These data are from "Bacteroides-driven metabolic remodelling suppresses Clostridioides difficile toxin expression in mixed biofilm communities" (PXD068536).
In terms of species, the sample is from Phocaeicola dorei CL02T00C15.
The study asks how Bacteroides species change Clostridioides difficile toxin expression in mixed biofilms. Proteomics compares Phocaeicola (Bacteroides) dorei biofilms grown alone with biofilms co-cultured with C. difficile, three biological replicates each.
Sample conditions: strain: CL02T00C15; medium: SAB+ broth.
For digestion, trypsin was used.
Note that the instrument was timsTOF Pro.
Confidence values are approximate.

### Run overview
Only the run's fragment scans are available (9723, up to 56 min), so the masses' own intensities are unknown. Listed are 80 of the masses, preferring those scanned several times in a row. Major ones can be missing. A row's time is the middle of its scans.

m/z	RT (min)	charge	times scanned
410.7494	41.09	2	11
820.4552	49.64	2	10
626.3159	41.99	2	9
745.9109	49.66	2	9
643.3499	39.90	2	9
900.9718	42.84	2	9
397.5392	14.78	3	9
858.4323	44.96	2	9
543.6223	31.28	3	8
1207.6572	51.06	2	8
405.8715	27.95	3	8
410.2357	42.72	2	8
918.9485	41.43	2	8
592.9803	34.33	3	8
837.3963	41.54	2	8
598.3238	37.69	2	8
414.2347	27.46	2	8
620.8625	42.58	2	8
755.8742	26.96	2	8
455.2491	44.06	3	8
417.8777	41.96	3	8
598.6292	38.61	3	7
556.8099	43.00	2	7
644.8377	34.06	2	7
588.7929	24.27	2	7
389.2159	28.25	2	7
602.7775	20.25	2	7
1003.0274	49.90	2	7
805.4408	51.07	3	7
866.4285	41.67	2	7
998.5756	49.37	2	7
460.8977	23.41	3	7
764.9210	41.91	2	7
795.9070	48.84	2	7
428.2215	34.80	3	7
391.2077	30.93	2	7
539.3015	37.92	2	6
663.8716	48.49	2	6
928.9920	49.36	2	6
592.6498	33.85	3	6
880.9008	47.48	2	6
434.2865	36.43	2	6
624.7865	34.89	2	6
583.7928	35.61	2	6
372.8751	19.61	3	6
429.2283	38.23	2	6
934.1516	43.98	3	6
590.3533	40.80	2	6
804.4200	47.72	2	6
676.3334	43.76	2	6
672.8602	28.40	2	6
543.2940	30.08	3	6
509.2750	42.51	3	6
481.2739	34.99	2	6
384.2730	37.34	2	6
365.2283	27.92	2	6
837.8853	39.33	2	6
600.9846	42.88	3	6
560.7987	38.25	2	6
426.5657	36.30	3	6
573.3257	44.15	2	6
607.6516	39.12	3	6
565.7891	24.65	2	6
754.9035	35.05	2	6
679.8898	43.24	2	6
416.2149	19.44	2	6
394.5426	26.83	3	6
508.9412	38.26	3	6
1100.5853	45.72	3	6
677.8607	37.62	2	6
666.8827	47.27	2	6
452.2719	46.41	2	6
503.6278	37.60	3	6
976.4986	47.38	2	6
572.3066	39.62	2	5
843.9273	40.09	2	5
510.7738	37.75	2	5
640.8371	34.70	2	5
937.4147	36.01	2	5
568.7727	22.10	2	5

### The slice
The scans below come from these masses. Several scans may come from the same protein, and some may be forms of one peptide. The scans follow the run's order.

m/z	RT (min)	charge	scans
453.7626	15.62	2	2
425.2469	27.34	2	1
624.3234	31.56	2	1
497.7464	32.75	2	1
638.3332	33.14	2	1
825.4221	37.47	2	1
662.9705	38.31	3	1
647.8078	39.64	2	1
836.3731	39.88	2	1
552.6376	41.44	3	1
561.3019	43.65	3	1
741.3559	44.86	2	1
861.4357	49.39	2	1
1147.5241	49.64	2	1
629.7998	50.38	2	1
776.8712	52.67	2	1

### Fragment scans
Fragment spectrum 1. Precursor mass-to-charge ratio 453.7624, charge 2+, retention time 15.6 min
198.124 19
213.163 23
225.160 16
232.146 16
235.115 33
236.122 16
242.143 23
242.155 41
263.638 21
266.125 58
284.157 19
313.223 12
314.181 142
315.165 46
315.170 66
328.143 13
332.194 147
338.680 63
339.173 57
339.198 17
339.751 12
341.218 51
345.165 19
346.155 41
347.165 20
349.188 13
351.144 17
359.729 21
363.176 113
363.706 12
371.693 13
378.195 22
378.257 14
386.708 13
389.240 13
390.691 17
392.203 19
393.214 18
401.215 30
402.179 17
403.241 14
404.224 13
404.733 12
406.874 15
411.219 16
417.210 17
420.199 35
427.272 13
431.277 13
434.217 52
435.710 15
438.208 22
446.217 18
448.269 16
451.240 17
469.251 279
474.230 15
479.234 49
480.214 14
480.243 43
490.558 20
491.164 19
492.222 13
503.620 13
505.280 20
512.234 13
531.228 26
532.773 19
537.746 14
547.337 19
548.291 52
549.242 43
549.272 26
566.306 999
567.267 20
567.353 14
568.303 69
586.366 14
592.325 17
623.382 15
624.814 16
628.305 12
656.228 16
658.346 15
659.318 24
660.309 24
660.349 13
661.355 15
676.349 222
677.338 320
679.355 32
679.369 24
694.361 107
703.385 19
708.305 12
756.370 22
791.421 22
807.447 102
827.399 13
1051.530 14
Best candidate: VLQPHQGK
Match confidence: very strong
Annotation:
332.19 y3
469.25 y4
566.31 y5
694.36 y6
807.45 y7
404.22 y7 2+
213.16 b2
341.22 b3
703.39 b6
314.18 y3-H2O
315.17 y3-NH3
451.24 y4-H2O
549.27 y5-NH3
677.34 y6-NH3
339.17 y6-NH3 2+
313.22 a3
266.13 int HQ
363.18 int QPH
420.20 int PHQG

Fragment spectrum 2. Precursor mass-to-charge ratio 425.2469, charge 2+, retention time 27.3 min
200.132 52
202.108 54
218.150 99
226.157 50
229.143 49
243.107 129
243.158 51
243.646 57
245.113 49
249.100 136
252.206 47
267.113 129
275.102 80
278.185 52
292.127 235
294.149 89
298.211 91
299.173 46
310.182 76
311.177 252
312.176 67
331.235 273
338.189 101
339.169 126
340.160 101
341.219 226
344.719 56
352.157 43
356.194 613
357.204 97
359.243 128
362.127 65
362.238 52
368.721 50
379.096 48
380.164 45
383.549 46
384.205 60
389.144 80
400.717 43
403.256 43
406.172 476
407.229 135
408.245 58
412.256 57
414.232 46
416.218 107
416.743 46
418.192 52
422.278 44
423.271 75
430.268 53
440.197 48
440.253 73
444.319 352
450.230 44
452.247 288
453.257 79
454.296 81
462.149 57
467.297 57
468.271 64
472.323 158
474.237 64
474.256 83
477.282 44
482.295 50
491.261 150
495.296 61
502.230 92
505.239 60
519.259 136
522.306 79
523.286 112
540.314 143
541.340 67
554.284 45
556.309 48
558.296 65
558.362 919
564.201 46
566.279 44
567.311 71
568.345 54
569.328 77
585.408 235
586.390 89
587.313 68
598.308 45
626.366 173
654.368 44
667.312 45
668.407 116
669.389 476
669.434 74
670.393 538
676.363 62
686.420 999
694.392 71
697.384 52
Best candidate: YQNLIAK
Match confidence: very strong
Annotation:
218.15 y2
331.24 y3
444.32 y4
558.36 y5
686.42 y6
292.13 b2
406.17 b3
519.26 b4
541.34 y5-NH3
669.39 y6-NH3
275.10 b2-NH3
389.14 b3-NH3
502.23 b4-NH3
491.26 a4
298.21 int LIA
341.22 int NLI
356.19 int QNL
412.26 int NLIA

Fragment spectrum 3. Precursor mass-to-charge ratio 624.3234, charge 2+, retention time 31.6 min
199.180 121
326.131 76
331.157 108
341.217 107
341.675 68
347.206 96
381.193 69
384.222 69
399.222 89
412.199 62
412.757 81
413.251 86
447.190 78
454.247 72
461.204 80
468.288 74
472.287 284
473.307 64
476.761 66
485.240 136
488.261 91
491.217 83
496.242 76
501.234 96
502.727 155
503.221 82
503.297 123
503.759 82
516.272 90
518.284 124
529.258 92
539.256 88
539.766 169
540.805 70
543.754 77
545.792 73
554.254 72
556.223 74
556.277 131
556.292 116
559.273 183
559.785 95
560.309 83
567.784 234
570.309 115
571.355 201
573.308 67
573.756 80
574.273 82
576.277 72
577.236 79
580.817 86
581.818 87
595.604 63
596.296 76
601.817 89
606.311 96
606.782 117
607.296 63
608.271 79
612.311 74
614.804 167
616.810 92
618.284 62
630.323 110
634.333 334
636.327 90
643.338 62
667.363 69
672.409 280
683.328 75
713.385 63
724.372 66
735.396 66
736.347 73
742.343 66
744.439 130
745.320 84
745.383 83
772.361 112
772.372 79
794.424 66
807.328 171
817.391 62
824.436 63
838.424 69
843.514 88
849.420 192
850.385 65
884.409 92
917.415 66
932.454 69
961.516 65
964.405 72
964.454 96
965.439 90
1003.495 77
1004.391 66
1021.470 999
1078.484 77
Best candidate: IIGDNTMGVTAR
Match confidence: very strong
Annotation:
347.21 y3
503.30 y5
634.33 y6
735.40 y7
849.42 y8
964.45 y9
1021.47 y10
567.78 y11 2+
399.22 b4
502.73 y10-NH3 2+
559.27 y11-NH3 2+
496.24 b5-NH3
596.30 b6-H2O
884.41 b9-NH3
199.18 a2

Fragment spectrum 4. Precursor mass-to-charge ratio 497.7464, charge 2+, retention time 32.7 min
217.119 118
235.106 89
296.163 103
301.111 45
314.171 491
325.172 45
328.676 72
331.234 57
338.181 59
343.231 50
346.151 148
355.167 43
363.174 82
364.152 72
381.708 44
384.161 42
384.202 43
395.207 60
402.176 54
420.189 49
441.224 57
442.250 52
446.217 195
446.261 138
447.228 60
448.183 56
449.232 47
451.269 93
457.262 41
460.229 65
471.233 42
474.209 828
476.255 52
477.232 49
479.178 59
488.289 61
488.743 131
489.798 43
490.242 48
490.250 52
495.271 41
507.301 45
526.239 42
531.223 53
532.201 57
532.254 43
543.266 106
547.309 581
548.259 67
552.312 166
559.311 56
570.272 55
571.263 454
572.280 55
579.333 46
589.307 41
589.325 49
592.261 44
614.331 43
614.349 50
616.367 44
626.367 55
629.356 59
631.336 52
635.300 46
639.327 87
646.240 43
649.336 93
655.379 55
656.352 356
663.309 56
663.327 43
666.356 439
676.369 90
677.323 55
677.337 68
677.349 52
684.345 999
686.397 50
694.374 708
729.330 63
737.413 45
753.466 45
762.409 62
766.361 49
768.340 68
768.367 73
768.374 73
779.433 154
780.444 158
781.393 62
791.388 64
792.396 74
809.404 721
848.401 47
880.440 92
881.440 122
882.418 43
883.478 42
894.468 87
Best candidate: GGADFTDIAK
Match confidence: very strong
Annotation:
331.23 y3
446.26 y4
547.31 y5
694.37 y6
809.40 y7
880.44 y8
301.11 b4
448.18 b5
676.37 y6-H2O
677.35 y6-NH3
791.39 y7-H2O
460.23 y9-H2O 2+
531.22 b6-H2O
420.19 a5
488.74 precursor-H2O 2+
364.15 int DFT
477.23 int FTDI
479.18 int DFTD

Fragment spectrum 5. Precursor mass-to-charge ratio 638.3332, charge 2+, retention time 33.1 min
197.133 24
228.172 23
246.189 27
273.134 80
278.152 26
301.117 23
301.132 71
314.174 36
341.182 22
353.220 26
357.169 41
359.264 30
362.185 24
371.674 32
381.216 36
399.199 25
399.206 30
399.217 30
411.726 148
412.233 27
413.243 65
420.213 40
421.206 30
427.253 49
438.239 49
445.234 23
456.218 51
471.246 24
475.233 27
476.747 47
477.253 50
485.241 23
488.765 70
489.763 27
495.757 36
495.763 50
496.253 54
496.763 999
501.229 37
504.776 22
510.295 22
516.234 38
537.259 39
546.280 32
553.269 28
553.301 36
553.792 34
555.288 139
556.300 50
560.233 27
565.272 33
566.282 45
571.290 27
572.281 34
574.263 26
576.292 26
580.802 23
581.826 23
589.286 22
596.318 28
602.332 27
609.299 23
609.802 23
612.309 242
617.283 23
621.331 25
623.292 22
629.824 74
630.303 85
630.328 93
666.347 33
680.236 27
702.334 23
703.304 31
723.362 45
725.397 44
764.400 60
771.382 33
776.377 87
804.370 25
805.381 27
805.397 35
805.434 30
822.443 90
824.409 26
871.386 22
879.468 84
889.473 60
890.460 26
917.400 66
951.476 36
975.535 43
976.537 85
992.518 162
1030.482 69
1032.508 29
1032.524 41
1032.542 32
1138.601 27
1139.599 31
Best candidate: not identified

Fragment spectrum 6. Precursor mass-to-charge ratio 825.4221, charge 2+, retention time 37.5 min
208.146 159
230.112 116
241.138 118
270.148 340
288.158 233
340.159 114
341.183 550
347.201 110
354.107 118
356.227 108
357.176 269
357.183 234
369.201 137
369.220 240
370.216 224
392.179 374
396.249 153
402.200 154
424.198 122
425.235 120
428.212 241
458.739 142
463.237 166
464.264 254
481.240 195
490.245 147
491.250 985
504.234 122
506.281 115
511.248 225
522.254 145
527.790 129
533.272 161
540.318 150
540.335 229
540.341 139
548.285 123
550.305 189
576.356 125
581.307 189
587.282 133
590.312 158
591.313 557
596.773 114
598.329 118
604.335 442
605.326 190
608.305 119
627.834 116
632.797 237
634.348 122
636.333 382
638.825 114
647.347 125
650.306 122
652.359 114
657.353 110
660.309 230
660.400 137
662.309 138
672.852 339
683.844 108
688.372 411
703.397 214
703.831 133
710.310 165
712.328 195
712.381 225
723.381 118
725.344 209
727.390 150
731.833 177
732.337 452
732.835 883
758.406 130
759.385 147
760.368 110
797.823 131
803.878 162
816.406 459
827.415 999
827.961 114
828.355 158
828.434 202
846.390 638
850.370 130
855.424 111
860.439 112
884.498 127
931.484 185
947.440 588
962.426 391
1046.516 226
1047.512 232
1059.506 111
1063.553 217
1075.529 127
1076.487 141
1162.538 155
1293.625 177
Best candidate: YIDVLVTPSDEDRK
Match confidence: strong
Annotation:
662.31 y5
846.39 y7
947.44 y8
1046.52 y9
392.18 b3
491.25 b4
604.34 b5
703.40 b6
816.41 precursor-H2O 2+
1047.51 y9 isotope

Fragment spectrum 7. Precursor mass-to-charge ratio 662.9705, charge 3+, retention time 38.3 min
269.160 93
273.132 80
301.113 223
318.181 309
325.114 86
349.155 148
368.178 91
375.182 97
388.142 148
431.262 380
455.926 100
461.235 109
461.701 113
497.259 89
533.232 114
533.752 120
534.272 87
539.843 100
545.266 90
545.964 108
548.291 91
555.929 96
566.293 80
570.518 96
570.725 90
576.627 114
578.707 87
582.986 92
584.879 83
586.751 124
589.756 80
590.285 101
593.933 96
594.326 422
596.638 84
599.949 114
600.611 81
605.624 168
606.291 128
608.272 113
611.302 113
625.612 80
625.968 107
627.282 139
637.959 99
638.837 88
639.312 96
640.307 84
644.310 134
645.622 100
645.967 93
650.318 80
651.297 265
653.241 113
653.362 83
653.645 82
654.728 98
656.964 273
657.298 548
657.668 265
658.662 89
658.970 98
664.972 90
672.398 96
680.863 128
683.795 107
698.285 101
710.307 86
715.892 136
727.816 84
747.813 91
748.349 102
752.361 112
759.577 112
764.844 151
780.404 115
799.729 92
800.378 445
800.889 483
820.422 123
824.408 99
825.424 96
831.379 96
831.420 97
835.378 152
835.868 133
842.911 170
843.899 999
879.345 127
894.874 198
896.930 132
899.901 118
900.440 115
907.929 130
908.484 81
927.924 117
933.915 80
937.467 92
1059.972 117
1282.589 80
Best candidate: DGESPHIGENGNWYIGNK
Match confidence: strong
Annotation:
318.18 y3
431.26 y4
594.33 y5
780.40 y6
907.93 y16 2+
605.62 y16 3+
461.70 b9 2+
927.92 y17-NH3 2+
656.96 precursor-H2O 3+
657.30 precursor-NH3 3+

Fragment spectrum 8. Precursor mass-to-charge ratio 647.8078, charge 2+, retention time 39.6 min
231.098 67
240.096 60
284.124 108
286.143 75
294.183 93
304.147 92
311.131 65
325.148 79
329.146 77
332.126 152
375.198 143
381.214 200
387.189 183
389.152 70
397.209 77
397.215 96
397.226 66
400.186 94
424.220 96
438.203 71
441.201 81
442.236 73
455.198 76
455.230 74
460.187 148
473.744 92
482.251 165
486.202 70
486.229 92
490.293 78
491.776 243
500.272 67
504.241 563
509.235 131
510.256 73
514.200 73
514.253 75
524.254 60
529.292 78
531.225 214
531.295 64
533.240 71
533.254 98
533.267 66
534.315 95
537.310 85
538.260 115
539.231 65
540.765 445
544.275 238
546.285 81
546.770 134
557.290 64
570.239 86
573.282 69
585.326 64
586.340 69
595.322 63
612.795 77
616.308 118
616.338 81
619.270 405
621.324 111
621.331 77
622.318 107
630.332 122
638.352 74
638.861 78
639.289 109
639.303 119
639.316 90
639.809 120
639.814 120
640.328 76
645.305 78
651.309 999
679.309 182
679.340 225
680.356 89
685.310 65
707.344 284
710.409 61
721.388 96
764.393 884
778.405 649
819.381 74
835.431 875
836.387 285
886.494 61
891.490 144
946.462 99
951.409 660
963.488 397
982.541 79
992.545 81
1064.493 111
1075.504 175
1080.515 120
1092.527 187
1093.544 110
Best candidate: AMEQALFEEAR
Match confidence: very strong
Annotation:
375.20 y3
504.24 y4
651.31 y5
764.39 y6
835.43 y7
963.49 y8
482.25 y8 2+
1092.53 y9
546.77 y9 2+
332.13 b3
460.19 b4
531.23 b5
486.23 y4-H2O
946.46 y8-NH3
1075.50 y9-NH3
538.26 y9-NH3 2+
514.20 b5-NH3
639.29 precursor-NH3 2+
329.15 int EQA
389.15 int MEQ

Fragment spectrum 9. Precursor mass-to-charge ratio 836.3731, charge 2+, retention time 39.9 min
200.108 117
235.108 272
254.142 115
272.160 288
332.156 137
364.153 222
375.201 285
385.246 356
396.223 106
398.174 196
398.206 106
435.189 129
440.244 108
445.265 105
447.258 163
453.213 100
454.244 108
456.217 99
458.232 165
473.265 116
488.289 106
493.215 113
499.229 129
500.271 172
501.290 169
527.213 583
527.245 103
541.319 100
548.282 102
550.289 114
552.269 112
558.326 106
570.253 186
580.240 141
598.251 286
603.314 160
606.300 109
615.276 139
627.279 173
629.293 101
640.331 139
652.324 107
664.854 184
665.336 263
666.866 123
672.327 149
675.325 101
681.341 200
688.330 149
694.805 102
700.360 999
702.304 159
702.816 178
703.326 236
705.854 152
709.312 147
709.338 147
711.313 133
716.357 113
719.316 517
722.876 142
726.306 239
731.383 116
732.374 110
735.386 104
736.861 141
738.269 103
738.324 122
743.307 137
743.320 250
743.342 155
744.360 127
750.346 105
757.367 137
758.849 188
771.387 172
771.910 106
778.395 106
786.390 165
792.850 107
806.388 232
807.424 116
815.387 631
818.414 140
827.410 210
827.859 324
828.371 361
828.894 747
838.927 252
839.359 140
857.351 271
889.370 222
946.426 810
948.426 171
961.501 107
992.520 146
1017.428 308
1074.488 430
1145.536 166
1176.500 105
Best candidate: SFYEAQMDPDIAER
Match confidence: very strong
Annotation:
375.20 y3
488.29 y4
603.31 y5
700.36 y6
815.39 y7
946.43 y8
1074.49 y9
1145.54 y10
719.32 y12 2+
792.85 y13 2+
235.11 b2
398.17 b3
527.21 b4
598.25 b5
726.31 b6
857.35 b7
580.24 b5-H2O
570.25 a5
827.86 precursor-NH3 2+
364.15 int YEA

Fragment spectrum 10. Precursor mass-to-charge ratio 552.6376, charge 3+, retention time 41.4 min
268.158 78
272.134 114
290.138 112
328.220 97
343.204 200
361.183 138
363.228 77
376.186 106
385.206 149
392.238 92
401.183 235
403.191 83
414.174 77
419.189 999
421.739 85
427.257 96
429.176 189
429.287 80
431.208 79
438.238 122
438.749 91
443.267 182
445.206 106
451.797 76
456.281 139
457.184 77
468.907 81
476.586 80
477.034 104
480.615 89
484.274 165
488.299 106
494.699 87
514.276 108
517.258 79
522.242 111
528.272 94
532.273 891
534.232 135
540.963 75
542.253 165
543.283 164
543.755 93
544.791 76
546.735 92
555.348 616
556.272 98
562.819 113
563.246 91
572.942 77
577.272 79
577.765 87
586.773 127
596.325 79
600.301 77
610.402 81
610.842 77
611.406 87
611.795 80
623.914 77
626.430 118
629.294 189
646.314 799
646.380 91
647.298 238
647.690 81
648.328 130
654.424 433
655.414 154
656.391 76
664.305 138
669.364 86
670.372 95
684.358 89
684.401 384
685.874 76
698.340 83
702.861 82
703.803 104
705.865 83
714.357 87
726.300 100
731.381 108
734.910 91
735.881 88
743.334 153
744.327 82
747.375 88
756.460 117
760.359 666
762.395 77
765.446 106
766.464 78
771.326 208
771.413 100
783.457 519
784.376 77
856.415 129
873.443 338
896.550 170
Best candidate: VKDIVVELNNIEDR
Match confidence: very strong
Annotation:
419.19 y3
532.27 y4
646.31 y5
760.36 y6
873.44 y7
343.20 b3
456.28 b4
555.35 b5
654.42 b6
783.46 b7
392.24 b7 2+
896.55 b8
562.82 b10 2+
272.13 y2-H2O
401.18 y3-H2O
629.29 y5-NH3
743.33 y6-NH3
856.42 y7-NH3
705.87 y12-H2O 2+
765.45 b7-H2O
610.84 b11-NH3 2+
427.26 int DIVV

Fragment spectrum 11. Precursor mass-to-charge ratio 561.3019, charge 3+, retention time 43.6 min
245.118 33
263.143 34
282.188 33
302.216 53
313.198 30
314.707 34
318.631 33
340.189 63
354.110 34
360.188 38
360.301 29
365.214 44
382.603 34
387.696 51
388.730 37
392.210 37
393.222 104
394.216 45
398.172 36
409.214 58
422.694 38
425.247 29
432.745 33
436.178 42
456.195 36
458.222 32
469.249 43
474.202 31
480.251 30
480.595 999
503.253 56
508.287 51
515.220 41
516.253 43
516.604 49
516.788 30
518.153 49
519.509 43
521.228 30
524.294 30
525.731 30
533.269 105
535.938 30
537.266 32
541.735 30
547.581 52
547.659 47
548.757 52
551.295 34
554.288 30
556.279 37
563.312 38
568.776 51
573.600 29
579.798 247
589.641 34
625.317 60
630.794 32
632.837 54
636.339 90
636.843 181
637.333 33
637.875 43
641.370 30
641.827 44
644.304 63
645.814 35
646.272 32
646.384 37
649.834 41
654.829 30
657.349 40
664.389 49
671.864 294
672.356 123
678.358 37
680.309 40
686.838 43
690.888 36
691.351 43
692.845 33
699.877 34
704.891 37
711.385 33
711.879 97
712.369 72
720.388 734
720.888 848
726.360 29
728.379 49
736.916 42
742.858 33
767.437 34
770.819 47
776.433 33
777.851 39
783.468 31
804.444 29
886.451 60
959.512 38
Best candidate: ELPALGNTHIQVFDK
Match confidence: strong
Annotation:
409.21 y3
508.29 y4
636.34 y5
551.30 y9 2+
579.80 y10 2+
671.86 y12 2+
720.39 y13 2+
480.60 y13 3+
340.19 b3
245.12 y2-NH3
711.39 y13-H2O 2+
711.88 y13-NH3 2+
393.22 b4-H2O
563.31 b6-H2O
678.36 b7-NH3
720.89 y13 2+ isotope

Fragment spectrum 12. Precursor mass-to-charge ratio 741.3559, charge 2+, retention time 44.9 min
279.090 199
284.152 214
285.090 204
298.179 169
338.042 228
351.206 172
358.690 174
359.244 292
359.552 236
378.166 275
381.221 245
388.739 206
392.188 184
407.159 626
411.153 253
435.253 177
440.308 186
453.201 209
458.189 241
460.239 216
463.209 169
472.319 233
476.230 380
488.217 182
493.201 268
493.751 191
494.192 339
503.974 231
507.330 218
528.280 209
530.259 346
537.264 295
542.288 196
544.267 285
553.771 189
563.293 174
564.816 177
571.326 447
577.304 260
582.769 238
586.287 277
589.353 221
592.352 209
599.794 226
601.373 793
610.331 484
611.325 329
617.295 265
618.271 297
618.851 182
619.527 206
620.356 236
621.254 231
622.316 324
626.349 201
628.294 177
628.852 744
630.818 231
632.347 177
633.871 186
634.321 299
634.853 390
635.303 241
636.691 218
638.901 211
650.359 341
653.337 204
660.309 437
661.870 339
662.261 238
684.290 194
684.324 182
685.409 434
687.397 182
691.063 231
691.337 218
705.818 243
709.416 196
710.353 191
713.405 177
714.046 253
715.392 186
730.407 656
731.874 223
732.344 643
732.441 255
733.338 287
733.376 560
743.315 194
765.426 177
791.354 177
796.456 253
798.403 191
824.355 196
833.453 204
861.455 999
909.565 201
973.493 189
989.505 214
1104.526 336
Best candidate: VDYDQMEEIALR
Match confidence: very strong
Annotation:
359.24 y3
472.32 y4
601.37 y5
730.41 y6
861.46 y7
989.51 y8
1104.53 y9
378.17 b3
493.20 b4
621.25 b5
544.27 y9-NH3 2+
732.34 precursor-H2O 2+

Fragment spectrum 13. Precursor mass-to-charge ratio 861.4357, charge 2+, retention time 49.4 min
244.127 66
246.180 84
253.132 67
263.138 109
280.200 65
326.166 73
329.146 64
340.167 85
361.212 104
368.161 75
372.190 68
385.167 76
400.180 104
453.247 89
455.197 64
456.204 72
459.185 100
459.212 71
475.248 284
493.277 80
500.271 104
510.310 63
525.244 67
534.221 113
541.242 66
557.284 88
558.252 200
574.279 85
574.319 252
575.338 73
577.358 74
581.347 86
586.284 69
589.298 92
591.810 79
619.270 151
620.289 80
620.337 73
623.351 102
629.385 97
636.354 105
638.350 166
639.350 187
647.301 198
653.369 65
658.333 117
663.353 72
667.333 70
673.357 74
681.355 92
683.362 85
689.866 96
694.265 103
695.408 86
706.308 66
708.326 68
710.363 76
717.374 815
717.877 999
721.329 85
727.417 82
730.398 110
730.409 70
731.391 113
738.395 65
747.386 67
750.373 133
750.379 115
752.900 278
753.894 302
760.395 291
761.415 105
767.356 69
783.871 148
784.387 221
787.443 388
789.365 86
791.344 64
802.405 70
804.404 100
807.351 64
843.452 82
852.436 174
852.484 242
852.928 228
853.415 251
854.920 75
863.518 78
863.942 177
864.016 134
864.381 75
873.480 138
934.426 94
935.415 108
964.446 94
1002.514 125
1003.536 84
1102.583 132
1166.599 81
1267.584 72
Best candidate: GVNGASAYELWVNDVK
Match confidence: strong
Annotation:
246.18 y2
361.21 y3
475.25 y4
574.32 y5
760.40 y6
873.48 y7
1002.51 y8
557.28 y5-NH3
253.13 b3-H2O

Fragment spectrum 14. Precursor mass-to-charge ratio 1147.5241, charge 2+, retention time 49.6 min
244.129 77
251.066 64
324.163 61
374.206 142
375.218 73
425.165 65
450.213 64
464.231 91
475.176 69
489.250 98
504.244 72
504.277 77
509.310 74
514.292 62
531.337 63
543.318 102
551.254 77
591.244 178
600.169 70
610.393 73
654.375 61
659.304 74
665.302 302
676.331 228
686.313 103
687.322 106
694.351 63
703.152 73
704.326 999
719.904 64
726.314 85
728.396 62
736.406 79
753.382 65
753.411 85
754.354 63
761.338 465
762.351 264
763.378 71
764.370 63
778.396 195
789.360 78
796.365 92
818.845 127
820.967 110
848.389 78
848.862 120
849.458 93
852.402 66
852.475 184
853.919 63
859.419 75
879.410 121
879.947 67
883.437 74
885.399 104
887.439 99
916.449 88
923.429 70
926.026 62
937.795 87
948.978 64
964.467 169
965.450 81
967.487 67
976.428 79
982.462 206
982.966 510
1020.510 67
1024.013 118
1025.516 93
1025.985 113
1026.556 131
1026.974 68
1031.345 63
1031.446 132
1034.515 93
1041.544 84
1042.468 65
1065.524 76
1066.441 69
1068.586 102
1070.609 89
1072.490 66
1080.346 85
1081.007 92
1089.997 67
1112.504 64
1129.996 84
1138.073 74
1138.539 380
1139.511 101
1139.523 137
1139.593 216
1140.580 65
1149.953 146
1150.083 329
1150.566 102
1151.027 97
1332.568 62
Best candidate: DGASPYIGPN[Deamidated]GNWWINTSDTK
Match confidence: moderate
Next best: DGASPYIGPNGN[Deamidated]WWINTSDTK (very weak)
Too few site-determining ions to place the modification firmly.
Annotation, taking the likeliest candidate:
450.21 y4
665.30 y6
778.40 y7
964.47 y8
1150.57 y9
852.40 y15 2+
982.46 y17 2+
1025.99 y18 2+
1090.00 y20 2+
591.24 b6
704.33 b7
761.34 b8
1081.01 y20-H2O 2+
686.31 b7-H2O
676.33 a7
374.21 int PYI

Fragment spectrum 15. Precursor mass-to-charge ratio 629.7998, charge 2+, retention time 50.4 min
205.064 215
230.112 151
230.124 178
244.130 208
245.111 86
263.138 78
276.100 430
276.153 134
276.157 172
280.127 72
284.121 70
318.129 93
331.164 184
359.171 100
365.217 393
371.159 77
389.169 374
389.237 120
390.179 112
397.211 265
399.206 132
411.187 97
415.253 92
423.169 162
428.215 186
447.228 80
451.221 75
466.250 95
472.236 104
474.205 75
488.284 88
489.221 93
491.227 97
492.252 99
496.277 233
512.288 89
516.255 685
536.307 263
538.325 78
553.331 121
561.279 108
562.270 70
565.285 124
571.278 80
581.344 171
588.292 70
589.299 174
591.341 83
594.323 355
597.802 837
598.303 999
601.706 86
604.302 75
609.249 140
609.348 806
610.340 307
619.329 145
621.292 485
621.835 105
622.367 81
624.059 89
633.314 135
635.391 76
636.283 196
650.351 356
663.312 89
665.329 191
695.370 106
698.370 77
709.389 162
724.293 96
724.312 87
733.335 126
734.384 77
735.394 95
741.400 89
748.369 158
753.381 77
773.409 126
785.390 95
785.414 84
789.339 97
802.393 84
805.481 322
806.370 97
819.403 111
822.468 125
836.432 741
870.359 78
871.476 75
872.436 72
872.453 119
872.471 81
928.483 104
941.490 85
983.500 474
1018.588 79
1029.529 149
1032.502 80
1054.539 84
Best candidate: M[Oxidation]GAFWNFIEK
Match confidence: very strong
Annotation:
276.16 y2
389.24 y3
536.31 y4
650.35 y5
836.43 y6
983.50 y7
492.25 y7 2+
1054.54 y8
205.06 b2
276.10 b3
423.17 b4
609.25 b5
870.36 b7
819.40 y6-NH3
359.17 b4-CH4SO
597.80 precursor-CH4SO 2+
621.29 precursor-NH3 2+
561.28 int WNFI
598.30 precursor-CH4SO 2+ isotope

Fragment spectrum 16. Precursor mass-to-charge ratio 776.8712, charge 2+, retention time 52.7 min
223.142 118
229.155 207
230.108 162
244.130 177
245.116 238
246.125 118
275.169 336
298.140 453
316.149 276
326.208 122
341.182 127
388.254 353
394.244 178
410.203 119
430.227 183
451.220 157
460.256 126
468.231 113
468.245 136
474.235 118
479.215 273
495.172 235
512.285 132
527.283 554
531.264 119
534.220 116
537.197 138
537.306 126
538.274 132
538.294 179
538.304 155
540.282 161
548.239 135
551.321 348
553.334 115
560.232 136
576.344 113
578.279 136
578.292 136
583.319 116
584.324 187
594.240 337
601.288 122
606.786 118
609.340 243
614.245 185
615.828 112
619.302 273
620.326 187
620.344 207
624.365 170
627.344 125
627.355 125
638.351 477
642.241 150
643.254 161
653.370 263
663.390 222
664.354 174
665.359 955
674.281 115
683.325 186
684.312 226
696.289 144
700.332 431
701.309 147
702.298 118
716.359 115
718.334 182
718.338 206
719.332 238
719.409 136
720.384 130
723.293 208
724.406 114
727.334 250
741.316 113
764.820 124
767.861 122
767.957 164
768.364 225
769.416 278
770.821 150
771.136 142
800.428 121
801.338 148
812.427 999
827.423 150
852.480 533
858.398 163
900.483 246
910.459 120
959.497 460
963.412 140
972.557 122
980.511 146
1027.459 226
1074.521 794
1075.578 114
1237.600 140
Best candidate: VSEYDFFNYLAGK
Match confidence: very strong
Annotation:
275.17 y3
388.25 y4
551.32 y5
665.36 y6
812.43 y7
959.50 y8
1074.52 y9
1237.60 y10
619.30 y10 2+
727.33 y12 2+
316.15 b3
479.22 b4
594.24 b5
741.32 b6
718.33 y12-H2O 2+
298.14 b3-H2O
723.29 b6-H2O
451.22 a4
767.86 precursor-H2O 2+
768.36 precursor-NH3 2+
495.17 int SEYD

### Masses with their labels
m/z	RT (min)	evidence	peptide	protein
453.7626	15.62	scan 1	VLQPHQGK	Peptidylprolyl isomerase (A0A076IK43)
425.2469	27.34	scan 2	YQNLIAK	Peptidylprolyl isomerase (A0A076IK43)
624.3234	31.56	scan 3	IIGDNTMGVTAR	SusD/RagB family nutrient-binding outer membrane lipoprotein (A0A076IYF5)
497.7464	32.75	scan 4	GGADFTDIAK	Peptidylprolyl isomerase (A0A076IK43)
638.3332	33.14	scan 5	not assigned	-
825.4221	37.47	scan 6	YIDVLVTPSDEDRK	Peptidylprolyl isomerase (A0A076IK43)
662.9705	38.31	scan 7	DGESPHIGENGNWYIGNK	Collagen-like protein (A0A5M5ZZU5) (or a close relative)
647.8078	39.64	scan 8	AMEQALFEEAR	DUF4251 domain-containing protein (A0A076J704)
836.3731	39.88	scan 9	SFYEAQMDPDIAER	SusD/RagB family nutrient-binding outer membrane lipoprotein (A0A076IYF5)
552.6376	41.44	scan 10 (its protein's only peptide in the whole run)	VKDIVVELNNIEDR	Tricorn protease homolog (A0AAX2QXU8) (rests on one peptide)
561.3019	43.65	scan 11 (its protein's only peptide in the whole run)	ELPALGNTHIQVFDK	N-glycanase (A0A5M5ZX55) (rests on one peptide)
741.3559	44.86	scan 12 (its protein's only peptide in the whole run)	VDYDQMEEIALR	glyA (rests on one peptide)
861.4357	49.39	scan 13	GVNGASAYELWVNDVK	Collagen-like protein (A0A5M5ZZU5)
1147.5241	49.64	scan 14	DGASPYIGPN[Deamidated]GNWWINTSDTK (site uncertain)	Collagen-like protein (A0A5M5ZZU5)
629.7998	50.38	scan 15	M[Oxidation]GAFWNFIEK	Peptidylprolyl isomerase (A0A076IK43)
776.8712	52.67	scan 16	VSEYDFFNYLAGK	Collagen-like protein (A0A5M5ZZU5)

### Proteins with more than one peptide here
- Scans 1, 2, 4, 6 and 15: 5 peptides of Peptidylprolyl isomerase (CE91St7_28720, A0A076IK43). These scans cover residues 33-40, 170-179, 190-196, 262-275 and 388-397 of its 710 residues.
- Scans 3 and 9: 2 peptides of SusD/RagB family nutrient-binding outer membrane lipoprotein (CE91St7_06580, A0A076IYF5). These scans cover residues 51-64 and 76-87 of its 651 residues.
- Scans 7, 13, 14 and 16: 4 peptides of Collagen-like protein (CE91St7_24380, A0A5M5ZZU5). These scans cover residues 126-143, 235-255, 357-372 and 437-449 of its 932 residues. 1 of the peptides could also come from a close relative.